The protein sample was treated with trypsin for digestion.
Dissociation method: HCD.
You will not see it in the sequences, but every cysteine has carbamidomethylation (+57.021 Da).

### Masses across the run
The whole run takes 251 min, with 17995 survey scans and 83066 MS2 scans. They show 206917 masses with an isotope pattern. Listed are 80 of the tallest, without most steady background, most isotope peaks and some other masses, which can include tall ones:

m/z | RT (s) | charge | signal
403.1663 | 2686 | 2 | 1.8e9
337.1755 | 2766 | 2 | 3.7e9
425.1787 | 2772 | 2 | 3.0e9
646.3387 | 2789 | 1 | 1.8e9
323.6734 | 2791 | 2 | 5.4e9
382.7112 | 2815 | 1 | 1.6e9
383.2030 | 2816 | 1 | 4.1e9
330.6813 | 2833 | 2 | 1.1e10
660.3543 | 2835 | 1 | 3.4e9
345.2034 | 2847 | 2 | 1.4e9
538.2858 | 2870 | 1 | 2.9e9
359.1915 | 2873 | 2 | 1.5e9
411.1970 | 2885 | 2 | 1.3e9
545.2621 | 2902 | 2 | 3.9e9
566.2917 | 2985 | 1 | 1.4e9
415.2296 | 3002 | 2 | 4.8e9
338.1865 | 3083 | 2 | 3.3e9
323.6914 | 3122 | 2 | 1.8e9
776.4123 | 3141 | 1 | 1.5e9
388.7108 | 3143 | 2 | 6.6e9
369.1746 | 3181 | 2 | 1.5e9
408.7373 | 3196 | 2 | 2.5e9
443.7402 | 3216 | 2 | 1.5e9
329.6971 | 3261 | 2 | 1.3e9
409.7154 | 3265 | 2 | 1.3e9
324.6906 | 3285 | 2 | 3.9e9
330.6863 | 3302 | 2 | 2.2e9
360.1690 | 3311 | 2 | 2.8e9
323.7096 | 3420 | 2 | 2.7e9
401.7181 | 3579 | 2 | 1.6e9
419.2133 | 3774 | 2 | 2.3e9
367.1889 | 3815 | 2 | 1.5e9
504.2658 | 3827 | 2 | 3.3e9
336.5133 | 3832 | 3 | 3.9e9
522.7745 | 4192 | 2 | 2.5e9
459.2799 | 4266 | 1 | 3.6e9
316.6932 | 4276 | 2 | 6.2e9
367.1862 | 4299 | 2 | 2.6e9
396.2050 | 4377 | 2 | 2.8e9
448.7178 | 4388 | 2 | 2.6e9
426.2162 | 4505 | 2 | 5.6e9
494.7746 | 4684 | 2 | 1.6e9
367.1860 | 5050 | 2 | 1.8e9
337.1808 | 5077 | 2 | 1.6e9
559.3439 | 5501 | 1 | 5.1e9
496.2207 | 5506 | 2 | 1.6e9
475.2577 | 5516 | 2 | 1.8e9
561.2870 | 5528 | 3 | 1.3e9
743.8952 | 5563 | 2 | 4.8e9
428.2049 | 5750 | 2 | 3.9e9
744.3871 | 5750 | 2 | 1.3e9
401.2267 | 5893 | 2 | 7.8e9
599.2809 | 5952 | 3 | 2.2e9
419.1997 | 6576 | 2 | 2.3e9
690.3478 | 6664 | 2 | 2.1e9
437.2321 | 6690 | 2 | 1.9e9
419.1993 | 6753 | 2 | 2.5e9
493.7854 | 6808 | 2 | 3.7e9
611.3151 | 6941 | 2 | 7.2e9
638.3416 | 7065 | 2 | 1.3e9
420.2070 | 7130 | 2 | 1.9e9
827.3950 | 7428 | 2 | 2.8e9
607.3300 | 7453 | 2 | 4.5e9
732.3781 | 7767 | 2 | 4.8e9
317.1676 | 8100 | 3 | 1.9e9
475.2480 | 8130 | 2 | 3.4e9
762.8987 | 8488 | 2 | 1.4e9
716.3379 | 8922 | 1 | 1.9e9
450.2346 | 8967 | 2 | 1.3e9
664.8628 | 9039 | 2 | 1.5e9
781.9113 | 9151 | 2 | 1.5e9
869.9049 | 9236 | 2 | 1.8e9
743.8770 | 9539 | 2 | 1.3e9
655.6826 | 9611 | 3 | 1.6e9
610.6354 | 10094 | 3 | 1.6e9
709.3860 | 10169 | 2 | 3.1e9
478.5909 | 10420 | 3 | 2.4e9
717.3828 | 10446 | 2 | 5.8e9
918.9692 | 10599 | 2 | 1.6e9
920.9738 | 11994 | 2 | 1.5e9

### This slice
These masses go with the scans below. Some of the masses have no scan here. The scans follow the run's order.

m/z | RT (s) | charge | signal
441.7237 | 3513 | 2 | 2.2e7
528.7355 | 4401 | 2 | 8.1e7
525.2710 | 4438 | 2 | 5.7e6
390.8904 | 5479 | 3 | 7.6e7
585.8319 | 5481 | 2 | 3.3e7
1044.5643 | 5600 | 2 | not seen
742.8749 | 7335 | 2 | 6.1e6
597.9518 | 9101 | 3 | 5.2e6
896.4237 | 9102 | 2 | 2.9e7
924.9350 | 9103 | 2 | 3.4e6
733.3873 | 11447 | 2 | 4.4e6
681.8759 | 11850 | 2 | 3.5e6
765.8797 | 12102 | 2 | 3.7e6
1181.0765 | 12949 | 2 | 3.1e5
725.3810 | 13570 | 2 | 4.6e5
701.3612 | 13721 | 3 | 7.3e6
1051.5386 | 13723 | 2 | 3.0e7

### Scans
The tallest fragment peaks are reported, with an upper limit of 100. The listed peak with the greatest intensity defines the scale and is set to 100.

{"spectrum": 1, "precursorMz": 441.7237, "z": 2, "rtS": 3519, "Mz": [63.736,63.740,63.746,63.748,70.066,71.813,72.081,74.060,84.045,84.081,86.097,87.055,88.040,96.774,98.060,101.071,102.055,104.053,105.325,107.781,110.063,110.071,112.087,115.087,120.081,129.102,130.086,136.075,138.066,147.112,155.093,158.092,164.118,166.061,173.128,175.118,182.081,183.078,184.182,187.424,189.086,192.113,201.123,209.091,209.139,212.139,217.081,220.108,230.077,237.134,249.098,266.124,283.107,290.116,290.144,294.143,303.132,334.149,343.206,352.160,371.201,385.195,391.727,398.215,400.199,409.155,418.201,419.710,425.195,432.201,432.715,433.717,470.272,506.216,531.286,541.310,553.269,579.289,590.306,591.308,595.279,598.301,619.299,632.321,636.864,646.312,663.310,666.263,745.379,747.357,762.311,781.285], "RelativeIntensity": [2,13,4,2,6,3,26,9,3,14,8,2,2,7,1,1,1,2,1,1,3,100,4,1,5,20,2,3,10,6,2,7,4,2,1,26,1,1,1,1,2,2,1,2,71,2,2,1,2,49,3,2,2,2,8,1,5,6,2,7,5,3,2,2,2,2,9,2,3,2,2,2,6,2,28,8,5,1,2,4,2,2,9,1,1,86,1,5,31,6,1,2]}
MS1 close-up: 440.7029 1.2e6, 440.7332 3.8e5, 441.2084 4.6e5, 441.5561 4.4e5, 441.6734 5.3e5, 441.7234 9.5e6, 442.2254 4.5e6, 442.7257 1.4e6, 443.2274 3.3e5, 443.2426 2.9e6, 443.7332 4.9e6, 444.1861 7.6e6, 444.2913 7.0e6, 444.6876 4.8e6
Candidates, best first:
- HVDLGGER, 0.99
Interpreted peaks: imm. H 110.071, y6 646.312, a2 209.139, b2 237.134, y7 745.379, y5 531.286, y1 175.118, imm. V 72.081, y4 418.201, imm. L/I 86.097, b6²⁺ 290.144, b3 352.160, y1-NH3 158.092, b3-H2O 334.149, imm. R-NH3 112.087, imm. E-H2O 84.045, imm. D 88.040, parent-H2O²⁺ 432.715, b6 579.289, imm. E 102.055

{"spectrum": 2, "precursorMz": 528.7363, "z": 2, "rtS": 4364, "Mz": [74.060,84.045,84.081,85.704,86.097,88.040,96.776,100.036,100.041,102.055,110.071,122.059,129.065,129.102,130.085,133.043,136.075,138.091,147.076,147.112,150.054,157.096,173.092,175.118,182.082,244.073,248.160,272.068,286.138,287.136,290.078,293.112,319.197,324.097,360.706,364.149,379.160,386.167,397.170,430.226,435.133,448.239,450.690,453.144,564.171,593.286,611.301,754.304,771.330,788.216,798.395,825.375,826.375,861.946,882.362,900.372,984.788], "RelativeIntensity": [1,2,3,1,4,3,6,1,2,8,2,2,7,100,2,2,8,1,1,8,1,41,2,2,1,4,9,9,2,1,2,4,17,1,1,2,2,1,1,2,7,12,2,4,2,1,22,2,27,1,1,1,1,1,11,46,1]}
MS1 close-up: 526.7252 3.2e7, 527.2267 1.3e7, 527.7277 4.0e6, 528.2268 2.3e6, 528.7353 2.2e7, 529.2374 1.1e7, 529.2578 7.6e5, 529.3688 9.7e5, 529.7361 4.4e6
Candidates, best first:
- GVECYEATK, 0.99
Interpreted peaks: a2 129.102, y7 900.372, b2 157.096, y6 771.330, y5 611.301, y3 319.197, y4 448.239, y7-H2O 882.362, internal-EC-H2O 272.068, y2 248.160, imm. E 102.055, imm. Y 136.075, y1 147.112, internal-ECY-H2O 435.133, internal-YE 293.112, internal-ECY 453.144, imm. K-NH3 84.081, internal-EC 290.078, imm. E-H2O 84.045, internal-AT 173.092, b3 286.138, y4-H2O 430.226, y7²⁺ 450.690, internal-YEA 364.149, y1-NH3 130.085, y6-NH3 754.304, imm. C(cam) 133.043, y6²⁺ 386.167, internal-CY 324.097, imm. T 74.060, y5-H2O 593.286

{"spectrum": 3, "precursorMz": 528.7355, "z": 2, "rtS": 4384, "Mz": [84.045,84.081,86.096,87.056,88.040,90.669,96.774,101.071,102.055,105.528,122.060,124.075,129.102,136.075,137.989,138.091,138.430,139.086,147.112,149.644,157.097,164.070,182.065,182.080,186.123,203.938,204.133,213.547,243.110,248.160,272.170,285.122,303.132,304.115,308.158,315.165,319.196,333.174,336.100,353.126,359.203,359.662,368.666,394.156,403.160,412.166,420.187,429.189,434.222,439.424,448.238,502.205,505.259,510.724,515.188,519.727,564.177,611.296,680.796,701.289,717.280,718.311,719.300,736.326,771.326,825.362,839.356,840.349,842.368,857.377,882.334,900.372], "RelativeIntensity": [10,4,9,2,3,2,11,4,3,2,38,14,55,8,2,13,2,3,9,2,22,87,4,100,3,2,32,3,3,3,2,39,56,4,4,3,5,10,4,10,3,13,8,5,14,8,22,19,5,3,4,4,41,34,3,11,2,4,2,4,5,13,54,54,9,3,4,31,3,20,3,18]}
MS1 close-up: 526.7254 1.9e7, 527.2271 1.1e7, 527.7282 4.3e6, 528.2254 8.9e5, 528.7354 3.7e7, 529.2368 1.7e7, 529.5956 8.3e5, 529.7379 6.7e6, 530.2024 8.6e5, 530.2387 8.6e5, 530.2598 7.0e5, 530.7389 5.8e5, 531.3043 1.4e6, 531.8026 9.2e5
The same precursor as scan 2 and at about the same time. Recurring here: scan 2's b2, y1, y2, y3, y4, y5, y6 and y7.
Candidates, best first:
- GVECYEATK, 0.90
Interpreted peaks: a2 129.102, b2 157.097, y7 900.372, parent-H2O²⁺ 519.727, imm. E-H2O 84.045, y1 147.112, y6 771.326, imm. Y 136.075, y3 319.196, y5 611.296, y4 448.238, imm. K-NH3 84.081, b2-H2O 139.086, y2 248.160, imm. E 102.055

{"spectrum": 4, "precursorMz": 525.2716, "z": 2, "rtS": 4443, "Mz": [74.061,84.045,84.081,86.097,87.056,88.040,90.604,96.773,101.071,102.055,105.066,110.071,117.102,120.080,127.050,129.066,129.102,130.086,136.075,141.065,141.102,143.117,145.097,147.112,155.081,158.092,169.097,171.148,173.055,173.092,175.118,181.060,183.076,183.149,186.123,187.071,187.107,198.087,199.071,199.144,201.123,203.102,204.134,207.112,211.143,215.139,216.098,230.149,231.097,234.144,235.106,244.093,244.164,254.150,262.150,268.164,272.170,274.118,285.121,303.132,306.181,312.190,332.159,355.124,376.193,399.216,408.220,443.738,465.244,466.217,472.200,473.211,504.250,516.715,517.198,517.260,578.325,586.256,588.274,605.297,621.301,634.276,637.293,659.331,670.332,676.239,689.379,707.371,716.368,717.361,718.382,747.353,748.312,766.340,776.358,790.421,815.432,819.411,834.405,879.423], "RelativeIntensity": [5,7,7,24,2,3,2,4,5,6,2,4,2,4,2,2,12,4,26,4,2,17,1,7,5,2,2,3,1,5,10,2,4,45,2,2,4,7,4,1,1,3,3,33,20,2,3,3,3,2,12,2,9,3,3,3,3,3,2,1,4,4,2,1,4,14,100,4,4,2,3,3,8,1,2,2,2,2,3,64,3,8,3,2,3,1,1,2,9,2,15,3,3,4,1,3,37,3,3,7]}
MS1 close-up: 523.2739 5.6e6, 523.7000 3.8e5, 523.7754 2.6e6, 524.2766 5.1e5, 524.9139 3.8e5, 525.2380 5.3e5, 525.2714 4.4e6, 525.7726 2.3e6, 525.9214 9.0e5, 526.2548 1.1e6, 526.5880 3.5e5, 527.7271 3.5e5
Candidates, best first:
- YAPITQNSR, 0.99
Interpreted peaks: y7²⁺ 408.220, y5 605.297, internal-PI-CO 183.149, y7 815.432, a2 207.112, imm. Y 136.075, imm. L/I 86.097, internal-PI 211.143, y6 718.382, y7-H2O²⁺ 399.216, b2 235.106, y1 175.118, y4 504.250, imm. Q-NH3 84.045, imm. Q 101.071, imm. T 74.061, y8²⁺ 443.738, internal-PIT 312.190, y3 376.193, y5-NH3 588.274, y2 262.150, y1-NH3 158.092, internal-IT 215.139, internal-AP-CO 141.102, imm. N 87.056, internal-AP 169.097, b3 332.159

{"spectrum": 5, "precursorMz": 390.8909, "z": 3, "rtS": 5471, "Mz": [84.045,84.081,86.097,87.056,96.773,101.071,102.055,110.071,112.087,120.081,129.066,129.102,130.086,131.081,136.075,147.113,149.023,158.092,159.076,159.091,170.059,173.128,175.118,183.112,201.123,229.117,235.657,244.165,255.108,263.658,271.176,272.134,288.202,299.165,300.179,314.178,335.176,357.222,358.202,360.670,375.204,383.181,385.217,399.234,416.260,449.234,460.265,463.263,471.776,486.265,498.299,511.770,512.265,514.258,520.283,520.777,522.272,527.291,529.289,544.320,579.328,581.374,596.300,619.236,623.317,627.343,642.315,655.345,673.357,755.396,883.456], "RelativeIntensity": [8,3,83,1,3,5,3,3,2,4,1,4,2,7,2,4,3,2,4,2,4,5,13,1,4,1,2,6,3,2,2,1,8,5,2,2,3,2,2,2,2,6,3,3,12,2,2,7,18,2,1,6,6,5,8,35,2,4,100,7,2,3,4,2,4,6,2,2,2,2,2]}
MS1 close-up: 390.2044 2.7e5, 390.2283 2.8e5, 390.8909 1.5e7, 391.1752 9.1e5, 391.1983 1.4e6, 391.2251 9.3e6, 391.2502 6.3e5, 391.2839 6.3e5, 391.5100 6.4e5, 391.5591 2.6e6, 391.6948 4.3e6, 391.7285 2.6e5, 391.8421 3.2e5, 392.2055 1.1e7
Candidates, best first:
- IDRIEQQLR, 0.99
Interpreted peaks: y8²⁺ 529.289, imm. L/I 86.097, y8-NH3²⁺ 520.777, y7²⁺ 471.776, y1 175.118, y3 416.260, imm. E-H2O 84.045, y2 288.202, y8-H2O²⁺ 520.283, y7-NH3²⁺ 463.263, y4 544.320, b5 627.343, internal-DRIE 514.258, imm. Q 101.071, y4-NH3 527.291, a2 201.123, y3-NH3 399.234, b3 385.217, imm. E 102.055, b5²⁺ 314.178, a3 357.222, b6 755.396, imm. R-NH3 112.087, b7 883.456, y5 673.357, y2-NH3 271.176, y5-H2O 655.345, y1-NH3 158.092, b4 498.299, b2 229.117, internal-DR 272.134

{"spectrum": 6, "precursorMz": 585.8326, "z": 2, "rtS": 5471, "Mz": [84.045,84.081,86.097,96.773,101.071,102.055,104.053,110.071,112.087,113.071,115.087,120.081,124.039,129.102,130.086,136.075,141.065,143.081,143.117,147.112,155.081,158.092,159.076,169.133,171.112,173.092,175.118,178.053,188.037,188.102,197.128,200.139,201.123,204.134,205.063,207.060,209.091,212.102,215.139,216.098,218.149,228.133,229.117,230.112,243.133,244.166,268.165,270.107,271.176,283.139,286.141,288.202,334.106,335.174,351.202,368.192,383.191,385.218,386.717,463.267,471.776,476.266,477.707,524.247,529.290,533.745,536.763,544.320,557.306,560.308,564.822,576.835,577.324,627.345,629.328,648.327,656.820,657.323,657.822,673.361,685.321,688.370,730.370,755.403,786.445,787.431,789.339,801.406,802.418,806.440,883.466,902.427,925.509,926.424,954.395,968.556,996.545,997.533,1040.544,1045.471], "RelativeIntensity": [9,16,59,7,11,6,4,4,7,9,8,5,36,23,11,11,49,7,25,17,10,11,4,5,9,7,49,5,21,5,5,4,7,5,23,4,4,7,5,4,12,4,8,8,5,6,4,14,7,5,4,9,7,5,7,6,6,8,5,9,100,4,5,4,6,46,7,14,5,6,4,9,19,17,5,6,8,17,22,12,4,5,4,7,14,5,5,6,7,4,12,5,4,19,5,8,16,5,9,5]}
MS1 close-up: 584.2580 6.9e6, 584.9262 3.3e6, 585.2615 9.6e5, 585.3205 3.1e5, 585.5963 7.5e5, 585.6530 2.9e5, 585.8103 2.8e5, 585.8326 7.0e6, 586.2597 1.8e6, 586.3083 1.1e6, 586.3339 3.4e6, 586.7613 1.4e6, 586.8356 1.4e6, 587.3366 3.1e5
The same neutral mass as scan 5, in a different charge state and at about the same time. Recurring here: that scan's b6, b7, y1, y2, y4, y5, y7²⁺ and y8²⁺.
Candidates, best first:
- IDRIEQQLR, 0.99
Interpreted peaks: y7²⁺ 471.776, imm. L/I 86.097, y1 175.118, parent-NH3²⁺ 577.324, b5 627.345, b8 996.545, y6 786.445, y4 544.320, b7 883.466, y5 673.361, y1-NH3 158.092, imm. Q 101.071, y8-NH3 1040.544, y7-NH3²⁺ 463.267, y2 288.202, imm. E-H2O 84.045, a8 968.556, b2 229.117, b3 385.218, imm. R-NH3 112.087, a2 201.123, b6 755.403, y2-NH3 271.176, imm. E 102.055, y8²⁺ 529.290, b3-NH3 368.192

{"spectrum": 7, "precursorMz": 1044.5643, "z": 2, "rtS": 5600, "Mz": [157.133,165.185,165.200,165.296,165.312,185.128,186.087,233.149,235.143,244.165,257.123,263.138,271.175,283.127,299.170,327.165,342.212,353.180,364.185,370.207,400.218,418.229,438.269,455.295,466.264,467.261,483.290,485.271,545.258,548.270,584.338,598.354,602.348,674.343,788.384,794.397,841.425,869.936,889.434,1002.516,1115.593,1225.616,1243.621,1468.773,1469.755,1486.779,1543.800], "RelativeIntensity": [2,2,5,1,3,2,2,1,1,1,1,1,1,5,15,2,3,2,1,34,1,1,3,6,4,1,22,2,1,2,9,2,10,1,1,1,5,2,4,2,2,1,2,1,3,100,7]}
Candidates, best first:
- AVAIM[+15.9949]KAAAGALITNTNSQPK with an M+2 precursor, 0.80
Interpreted peaks: y8 889.434, b5-CH4SO 438.269, y9 1002.516, y10 1115.593, y7 788.384, y6 674.343, y2 244.165

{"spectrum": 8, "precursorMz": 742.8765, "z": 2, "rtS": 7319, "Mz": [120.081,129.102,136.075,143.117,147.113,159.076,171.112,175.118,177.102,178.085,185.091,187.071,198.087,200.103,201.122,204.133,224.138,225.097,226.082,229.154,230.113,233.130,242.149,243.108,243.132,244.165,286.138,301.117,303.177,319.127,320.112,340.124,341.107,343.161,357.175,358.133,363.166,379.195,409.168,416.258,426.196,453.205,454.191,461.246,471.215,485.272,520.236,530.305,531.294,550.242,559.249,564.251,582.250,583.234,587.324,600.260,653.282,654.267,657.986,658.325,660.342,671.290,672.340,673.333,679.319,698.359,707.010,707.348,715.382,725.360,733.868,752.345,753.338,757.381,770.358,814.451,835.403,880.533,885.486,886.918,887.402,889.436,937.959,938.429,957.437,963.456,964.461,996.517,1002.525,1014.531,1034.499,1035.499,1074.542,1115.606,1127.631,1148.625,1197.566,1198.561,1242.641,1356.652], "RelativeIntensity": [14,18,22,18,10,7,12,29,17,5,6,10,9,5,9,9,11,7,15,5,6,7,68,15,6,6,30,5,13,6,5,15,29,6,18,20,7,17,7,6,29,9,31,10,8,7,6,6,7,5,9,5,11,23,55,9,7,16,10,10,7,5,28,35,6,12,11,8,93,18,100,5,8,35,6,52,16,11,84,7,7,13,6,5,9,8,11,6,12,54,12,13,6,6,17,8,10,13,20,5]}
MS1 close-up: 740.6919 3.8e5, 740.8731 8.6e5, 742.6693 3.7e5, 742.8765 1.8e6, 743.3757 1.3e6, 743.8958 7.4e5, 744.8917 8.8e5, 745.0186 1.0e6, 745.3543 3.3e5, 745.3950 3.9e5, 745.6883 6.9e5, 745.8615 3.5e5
Candidates, best first:
- QNDLEAVQGNIQR, 0.99
Interpreted peaks: parent-H2O²⁺ 733.868, y6 715.382, y8 885.486, internal-IQ 242.149, y5 587.324, y9 1014.531, y7 814.451, b4-NH3 454.191, y1 175.118, b3-NH3 341.107, b5-NH3 583.234, y11 1242.641, b3 358.133, internal-AV-CO 143.117, b6-NH3 654.267, b3-H2O 340.124, b2 243.108, b2-NH3 226.082, y2 303.177, internal-AV 171.112, y6-NH3 698.359, b5-H2O 582.250, b5 600.260, b4-H2O 453.205, b7-NH3 753.338, b4 471.215, b2-H2O 225.097, b6-H2O 653.282, internal-NDL 343.161, y3 416.258, internal-LE 243.132, y4 530.305, y9-H2O 996.517, b7 770.358, b6 671.290, b9-NH3 938.429, b7-H2O 752.345

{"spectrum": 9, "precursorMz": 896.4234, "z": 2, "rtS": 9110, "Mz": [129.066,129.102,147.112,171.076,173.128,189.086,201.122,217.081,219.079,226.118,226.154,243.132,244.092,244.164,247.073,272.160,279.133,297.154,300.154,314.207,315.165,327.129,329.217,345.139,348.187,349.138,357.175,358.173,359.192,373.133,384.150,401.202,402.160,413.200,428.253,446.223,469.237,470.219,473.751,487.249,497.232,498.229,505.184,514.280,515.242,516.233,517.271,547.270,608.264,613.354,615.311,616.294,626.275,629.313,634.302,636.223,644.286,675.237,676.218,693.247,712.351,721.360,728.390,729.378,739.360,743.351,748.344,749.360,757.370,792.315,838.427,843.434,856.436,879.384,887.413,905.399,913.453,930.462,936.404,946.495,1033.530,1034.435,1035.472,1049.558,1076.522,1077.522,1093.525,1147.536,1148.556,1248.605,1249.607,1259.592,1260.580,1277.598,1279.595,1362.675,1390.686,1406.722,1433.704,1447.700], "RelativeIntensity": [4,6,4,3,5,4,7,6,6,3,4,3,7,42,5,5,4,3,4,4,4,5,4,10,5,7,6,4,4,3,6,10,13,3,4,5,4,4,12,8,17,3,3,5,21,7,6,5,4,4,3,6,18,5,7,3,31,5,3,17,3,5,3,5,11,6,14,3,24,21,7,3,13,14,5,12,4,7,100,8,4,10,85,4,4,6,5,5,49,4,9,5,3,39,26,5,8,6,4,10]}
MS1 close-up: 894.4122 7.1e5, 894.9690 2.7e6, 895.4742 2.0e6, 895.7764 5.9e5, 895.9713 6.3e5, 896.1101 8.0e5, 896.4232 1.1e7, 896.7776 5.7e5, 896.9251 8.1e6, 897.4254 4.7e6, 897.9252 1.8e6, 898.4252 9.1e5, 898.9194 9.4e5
Candidates, best first:
- GADTGLEIVGMNSTSDPK, 0.99
Interpreted peaks: y9 936.404, y10 1035.472, y11 1148.556, y2 244.164, y12 1277.598, b7 644.286, b8 757.370, b6 515.242, b7-H2O 626.275, b6-H2O 497.232, y7 748.344, y8 879.384, b9 856.436, b5 402.160, b8-H2O 739.360, b4 345.139, internal-TGLE 401.202, y14 1447.700, a6 487.249, y13 1390.686, b3 244.092, y6 634.302, b9-H2O 838.427, b5-H2O 384.150, internal-DT 217.081, y1-H2O 129.102, y6-H2O 616.294, internal-TGL 272.160, a8 729.378, y5 547.270, y4 446.223, parent-H2O²⁺ 887.413, y12-H2O 1259.592, b4-H2O 327.129, y1 147.112, y3 359.192, y2-H2O 226.154, internal-ST 189.086, b2 129.066, internal-GLE 300.154, b10 913.453, internal-LE 243.132, y12-NH3 1260.580, internal-ST-H2O 171.076

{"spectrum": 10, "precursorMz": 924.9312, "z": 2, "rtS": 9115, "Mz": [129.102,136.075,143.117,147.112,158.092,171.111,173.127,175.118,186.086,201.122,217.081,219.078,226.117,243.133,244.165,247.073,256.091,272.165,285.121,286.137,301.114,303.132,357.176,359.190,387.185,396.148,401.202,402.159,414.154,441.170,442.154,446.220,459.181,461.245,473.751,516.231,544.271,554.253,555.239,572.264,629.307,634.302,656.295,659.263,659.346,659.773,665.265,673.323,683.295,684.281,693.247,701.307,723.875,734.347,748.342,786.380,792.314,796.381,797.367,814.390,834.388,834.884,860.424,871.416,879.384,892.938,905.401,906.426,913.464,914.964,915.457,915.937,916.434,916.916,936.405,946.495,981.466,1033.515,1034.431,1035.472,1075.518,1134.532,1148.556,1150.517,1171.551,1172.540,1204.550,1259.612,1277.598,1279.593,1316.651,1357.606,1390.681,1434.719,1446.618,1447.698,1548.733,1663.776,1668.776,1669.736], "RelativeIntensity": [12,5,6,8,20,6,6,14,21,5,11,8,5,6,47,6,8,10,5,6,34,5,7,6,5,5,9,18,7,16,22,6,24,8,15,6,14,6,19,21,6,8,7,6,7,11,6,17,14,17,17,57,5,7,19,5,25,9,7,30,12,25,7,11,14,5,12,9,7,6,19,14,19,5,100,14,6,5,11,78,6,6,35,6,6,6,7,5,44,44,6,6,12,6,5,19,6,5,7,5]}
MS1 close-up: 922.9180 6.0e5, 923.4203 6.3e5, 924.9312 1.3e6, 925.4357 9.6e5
Candidates, best first: not identified

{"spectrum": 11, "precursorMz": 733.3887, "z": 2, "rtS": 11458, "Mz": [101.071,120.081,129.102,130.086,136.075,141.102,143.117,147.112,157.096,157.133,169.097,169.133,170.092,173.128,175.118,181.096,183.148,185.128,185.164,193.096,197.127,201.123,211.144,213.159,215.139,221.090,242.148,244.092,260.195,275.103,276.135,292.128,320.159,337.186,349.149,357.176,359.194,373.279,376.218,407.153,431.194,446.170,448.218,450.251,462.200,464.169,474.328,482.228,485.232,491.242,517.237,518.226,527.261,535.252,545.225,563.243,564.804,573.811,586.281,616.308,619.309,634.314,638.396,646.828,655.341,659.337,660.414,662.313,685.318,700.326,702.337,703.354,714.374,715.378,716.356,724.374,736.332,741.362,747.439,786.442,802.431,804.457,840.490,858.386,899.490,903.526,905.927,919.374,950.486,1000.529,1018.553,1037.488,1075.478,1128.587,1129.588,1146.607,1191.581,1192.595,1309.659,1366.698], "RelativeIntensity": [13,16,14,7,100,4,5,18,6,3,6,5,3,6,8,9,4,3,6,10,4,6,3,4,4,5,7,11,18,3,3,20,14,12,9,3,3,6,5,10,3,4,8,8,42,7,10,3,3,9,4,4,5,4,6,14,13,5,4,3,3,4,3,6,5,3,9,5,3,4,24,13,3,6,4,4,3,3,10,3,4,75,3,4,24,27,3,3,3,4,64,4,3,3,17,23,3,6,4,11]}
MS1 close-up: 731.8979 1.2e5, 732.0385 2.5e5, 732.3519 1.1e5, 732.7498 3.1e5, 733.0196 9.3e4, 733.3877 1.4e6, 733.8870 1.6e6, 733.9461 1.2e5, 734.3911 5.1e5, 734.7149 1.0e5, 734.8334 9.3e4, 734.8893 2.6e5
Candidates, best first:
- VGYQDVGSWTLLK, 0.99
Interpreted peaks: imm. Y 136.075, y7 804.457, y9 1018.553, y8 903.526, y10 1146.607, internal-YQ 292.128, y1 147.112, y2 260.195, y10-NH3 1129.588, a2 129.102, b5 563.243, b3 320.159, y10-H2O²⁺ 564.804, imm. Q 101.071, internal-QD 244.092, y12 1366.698, y6 747.439, internal-YQD 407.153, y4 474.328, internal-GY-CO 193.096, internal-GYQ 349.149, b4 448.218, y1-NH3 130.086, y3 373.279, y11-NH3²⁺ 646.828, b2 157.096, y10²⁺ 573.811, internal-GY 221.090, y11²⁺ 655.341, b6 662.313, internal-TL-H2O 197.127, a6 634.314, a5 535.252, parent-H2O²⁺ 724.374, internal-TL 215.139, y7-H2O 786.442, b4-NH3 431.194, b10-H2O 1075.478

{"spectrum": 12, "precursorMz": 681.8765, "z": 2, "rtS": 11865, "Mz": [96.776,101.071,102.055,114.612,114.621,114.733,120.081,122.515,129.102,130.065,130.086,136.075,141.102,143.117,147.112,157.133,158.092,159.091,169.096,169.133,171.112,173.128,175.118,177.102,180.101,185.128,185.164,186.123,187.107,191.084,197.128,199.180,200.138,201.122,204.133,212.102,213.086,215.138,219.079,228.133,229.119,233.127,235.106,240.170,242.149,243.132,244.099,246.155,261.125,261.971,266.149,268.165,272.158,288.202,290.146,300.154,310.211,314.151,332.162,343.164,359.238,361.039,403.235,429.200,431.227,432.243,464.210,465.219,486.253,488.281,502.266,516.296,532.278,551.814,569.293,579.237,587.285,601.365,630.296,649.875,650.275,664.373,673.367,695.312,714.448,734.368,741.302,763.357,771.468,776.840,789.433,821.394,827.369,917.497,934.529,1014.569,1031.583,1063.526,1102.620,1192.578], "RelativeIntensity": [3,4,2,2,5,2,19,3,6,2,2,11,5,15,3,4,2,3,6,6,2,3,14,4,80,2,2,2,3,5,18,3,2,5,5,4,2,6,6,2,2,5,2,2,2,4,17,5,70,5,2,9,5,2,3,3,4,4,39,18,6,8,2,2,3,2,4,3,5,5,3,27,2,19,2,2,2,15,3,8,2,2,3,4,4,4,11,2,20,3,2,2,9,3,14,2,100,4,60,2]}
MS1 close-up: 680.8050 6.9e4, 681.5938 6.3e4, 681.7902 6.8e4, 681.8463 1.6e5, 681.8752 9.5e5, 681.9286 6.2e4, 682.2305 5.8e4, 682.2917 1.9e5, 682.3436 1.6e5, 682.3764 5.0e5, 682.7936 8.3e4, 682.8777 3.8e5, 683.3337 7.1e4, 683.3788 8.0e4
Candidates, best first: not identified

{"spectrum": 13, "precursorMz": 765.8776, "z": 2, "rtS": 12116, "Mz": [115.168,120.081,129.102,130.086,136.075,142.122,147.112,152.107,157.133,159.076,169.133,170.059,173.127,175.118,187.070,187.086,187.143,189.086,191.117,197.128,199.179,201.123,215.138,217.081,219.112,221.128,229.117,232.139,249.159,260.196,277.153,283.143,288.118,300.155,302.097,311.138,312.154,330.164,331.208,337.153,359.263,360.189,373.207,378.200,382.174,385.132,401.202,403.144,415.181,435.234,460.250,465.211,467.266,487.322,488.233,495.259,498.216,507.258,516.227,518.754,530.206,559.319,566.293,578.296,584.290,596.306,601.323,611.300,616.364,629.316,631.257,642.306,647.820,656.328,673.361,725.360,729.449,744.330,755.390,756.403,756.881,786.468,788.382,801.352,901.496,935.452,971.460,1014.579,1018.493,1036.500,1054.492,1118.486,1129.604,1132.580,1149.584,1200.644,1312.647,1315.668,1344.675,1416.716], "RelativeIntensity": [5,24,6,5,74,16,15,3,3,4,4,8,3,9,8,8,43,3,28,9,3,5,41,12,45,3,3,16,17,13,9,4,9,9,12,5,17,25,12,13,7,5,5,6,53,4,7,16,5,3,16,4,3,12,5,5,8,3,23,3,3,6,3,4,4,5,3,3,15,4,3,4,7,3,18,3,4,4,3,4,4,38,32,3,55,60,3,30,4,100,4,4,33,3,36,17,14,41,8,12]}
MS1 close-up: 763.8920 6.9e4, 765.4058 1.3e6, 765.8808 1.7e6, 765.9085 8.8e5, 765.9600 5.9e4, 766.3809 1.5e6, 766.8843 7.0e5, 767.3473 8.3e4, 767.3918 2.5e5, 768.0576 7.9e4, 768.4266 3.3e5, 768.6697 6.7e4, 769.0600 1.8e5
Candidates, best first:
- AFYLTFDNVEVGR, 0.90
Interpreted peaks: y9 1036.500, imm. Y 136.075, y8 935.452, b3 382.174, b2 219.112, y10 1149.584, y7 788.382, a2 191.117, imm. F 120.081, y6 673.361, internal-YL-CO 249.159, y2 232.139, y4 460.250, y11 1312.647, y3 331.208, internal-YL 277.153, y1 175.118, y11-H2O²⁺ 647.820, y5 559.319, internal-YLT 378.200, internal-VE-CO 201.123, b4 495.259, b5 596.306, internal-YLT-H2O 360.189, internal-FY 311.138, internal-FY-CO 283.143, parent-H2O²⁺ 756.881, b9-NH3 1054.492, y9-H2O 1018.493, b5-H2O 578.296, y6-NH3 656.328, a4 467.266, internal-VE 229.117, y10-H2O²⁺ 566.293, y9²⁺ 518.754, b6-H2O 725.360
Probable co-eluting peptide: ITDADLDGLEQVLK, charge 2, m/z 765.40; its peaks: y1 147.112, b2 215.138, y2 260.196, b3 330.164, y3 359.263, b4 401.202, y4 487.322, b5 516.227, y5 616.364, b6 629.316, y6 729.449, y7 786.468, y8 901.496, y9 1014.579, y10 1129.604, y11 1200.644, y12 1315.668, y13 1416.716

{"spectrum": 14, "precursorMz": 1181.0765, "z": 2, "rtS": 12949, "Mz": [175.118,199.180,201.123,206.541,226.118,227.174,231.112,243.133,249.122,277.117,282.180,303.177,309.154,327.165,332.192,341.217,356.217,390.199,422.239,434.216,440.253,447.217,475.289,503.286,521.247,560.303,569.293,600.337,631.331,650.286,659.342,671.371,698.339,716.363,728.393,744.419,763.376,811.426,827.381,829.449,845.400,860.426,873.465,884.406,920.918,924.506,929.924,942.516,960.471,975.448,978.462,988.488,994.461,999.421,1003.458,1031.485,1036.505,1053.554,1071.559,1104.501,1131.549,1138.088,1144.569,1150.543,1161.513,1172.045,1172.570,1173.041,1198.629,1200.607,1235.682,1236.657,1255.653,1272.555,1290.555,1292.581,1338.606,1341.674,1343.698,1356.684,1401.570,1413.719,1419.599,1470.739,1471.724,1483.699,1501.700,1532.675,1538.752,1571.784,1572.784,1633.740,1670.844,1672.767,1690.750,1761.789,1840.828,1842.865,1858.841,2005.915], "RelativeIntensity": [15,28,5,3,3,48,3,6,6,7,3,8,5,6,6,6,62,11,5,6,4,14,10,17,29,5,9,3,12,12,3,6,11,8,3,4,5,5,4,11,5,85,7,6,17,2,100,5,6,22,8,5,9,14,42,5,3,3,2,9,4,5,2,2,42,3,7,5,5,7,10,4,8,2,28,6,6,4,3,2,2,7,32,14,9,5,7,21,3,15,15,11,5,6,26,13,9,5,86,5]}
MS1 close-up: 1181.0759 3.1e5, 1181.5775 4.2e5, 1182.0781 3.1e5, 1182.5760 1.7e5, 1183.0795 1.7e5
Candidates, best first:
- LLEFPAGTLEEGEDPLESMQR, 0.90
Interpreted peaks: y17²⁺ 929.924, y17 1858.841, y7 860.426, b3 356.217, b2 227.174, y18²⁺ 1003.458, y10 1161.513, y12 1419.599, y4 521.247, a2 199.180, y11 1290.555, y15 1690.750, y8 975.448, y13 1532.675, y17-H2O²⁺ 920.918, b4 503.286, y1 175.118, y16 1761.789, y5 650.286, y14 1633.740, internal-LEF 390.199, b8 829.449, a4 475.289, y17-H2O 1840.828, internal-PAGTLE 569.293, y18-H2O²⁺ 994.461, y9 1104.501, y2 303.177, b14 1501.700, b11 1200.607, internal-EF 277.117, b6 671.371, internal-PAGT 327.165, internal-LE 243.133, y3 434.216, internal-EF-CO 249.122, y18 2005.915, y6 763.376, b8-H2O 811.426, b9 942.516, b14-H2O 1483.699, parent-H2O²⁺ 1172.045, internal-PAG 226.118, b5 600.337, b7 728.393, b10-H2O 1053.554, b10 1071.559, b9-H2O 924.506, y11-H2O 1272.555

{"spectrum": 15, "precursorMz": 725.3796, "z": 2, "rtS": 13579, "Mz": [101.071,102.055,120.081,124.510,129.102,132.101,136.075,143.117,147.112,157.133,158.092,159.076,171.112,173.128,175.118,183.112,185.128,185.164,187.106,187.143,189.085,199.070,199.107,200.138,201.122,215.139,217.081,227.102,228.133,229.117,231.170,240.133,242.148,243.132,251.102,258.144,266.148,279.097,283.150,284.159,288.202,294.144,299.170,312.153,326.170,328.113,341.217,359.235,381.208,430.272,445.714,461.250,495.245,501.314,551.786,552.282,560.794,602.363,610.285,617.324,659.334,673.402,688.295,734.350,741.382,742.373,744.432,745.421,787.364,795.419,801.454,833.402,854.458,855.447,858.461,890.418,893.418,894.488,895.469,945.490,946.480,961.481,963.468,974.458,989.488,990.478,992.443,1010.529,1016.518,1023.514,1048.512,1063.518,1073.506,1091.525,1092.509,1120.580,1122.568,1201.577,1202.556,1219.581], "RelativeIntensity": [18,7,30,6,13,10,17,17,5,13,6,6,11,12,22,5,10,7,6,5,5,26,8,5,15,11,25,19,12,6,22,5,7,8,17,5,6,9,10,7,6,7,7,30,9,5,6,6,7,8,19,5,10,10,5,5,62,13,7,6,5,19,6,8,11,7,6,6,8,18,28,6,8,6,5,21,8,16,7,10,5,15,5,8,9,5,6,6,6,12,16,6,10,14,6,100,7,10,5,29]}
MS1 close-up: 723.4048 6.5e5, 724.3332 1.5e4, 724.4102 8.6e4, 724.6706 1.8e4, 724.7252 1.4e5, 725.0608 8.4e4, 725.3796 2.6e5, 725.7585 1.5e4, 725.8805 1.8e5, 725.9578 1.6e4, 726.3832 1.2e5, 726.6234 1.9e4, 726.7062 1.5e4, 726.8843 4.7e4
Candidates, best first:
- ESIPEVSEVVQVL + a sodium ion in place of a proton (+21.982 Da) (site open), 0.90
Interpreted peaks: y10 1120.580, b3-H2O 312.153, b11 1219.581, b2-H2O 199.070, b2 217.081, y2 231.170, imm. Q 101.071, y7 795.419, y8 894.488, b10 1091.525, y9 1023.514, b11-H2O 1201.577, b10-H2O 1073.506, y1 132.101, internal-PEV 326.170, a1 102.055, y3-H2O 341.217, a10 1063.518, b9 992.443, b11-NH3 1202.556, a2 189.085

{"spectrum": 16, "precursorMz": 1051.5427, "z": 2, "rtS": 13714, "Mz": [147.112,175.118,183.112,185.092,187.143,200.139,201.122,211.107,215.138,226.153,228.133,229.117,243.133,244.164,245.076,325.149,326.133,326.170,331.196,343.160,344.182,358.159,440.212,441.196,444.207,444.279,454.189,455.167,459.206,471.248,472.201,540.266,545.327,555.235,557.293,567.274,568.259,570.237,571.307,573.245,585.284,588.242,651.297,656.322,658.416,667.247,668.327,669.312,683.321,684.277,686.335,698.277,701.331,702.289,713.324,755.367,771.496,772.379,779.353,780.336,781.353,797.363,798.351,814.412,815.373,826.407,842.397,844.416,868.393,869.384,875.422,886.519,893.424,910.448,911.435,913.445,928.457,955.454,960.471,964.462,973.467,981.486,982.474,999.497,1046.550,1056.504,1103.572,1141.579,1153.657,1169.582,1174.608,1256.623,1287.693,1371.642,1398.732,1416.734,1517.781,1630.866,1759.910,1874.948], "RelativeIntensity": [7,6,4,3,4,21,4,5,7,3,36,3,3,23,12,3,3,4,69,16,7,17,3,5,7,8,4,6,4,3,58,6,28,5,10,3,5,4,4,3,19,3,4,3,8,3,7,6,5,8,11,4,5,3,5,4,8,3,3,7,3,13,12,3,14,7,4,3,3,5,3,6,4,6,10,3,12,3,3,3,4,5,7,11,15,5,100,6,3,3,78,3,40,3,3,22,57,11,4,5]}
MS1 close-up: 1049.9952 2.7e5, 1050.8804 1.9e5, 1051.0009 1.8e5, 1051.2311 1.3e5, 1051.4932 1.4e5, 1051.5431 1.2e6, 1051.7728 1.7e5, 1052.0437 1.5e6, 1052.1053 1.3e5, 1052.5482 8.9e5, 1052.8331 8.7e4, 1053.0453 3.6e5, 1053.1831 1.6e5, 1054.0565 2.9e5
Candidates, best first:
- NLDEITELAGCDLLTISPK, 0.90
Interpreted peaks: y10 1103.572, y11 1174.608, y3 331.196, b4 472.201, y14 1517.781, y12 1287.693, b2 228.133, y5 545.327, y2 244.164, y13 1416.734, a2 200.139, b5 585.284, internal-LDE 358.159, b3 343.160, y9 1046.550, b7 815.373, b7-H2O 797.363, internal-DE 245.076, b8 928.457, b7-NH3 798.351, b6 686.335, b9 999.497, y15 1630.866, a5 557.293, b8-NH3 911.435, y6 658.416, y4 444.279, y7 771.496, b6-H2O 668.327, internal-EIT 344.182, y1 147.112, b9-NH3 982.474, internal-IT 215.138, a4 444.207, b6-NH3 669.312, y8 886.519, b8-H2O 910.448, b9-H2O 981.486, b5-NH3 568.259, y17 1874.948, b2-NH3 211.107, b4-H2O 454.189, internal-EIT-H2O 326.170, y16 1759.910, internal-IT-CO 187.143, internal-IS-H2O 183.112, internal-IS 201.122, internal-DEIT 459.206, b5-H2O 567.274, internal-EI 243.133, internal-LD 229.117, y2-H2O 226.153, b3-H2O 325.149, b3-NH3 326.133, y13-H2O 1398.732, internal-SP 185.092

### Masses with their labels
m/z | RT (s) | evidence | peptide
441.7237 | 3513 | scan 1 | HVDLGGER
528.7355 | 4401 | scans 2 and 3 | GVECYEATK
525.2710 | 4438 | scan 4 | YAPITQNSR
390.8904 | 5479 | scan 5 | IDRIEQQLR
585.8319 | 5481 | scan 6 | IDRIEQQLR
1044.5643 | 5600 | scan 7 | AVAIM[+15.9949]KAAAGALITNTNSQPK with an M+2 precursor (uncertain)
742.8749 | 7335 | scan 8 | QNDLEAVQGNIQR
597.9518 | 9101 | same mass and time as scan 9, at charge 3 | GADTGLEIVGMNSTSDPK
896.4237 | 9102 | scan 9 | GADTGLEIVGMNSTSDPK
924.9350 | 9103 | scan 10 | unassigned
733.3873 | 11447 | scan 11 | VGYQDVGSWTLLK
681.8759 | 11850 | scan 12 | unassigned
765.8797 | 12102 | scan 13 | AFYLTFDNVEVGR
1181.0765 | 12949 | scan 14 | LLEFPAGTLEEGEDPLESMQR
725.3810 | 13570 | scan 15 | ESIPEVSEVVQVL and a sodium ion in place of a proton (+21.982 Da), position not fixed by the fragments
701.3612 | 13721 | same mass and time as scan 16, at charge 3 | NLDEITELAGCDLLTISPK
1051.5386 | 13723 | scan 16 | NLDEITELAGCDLLTISPK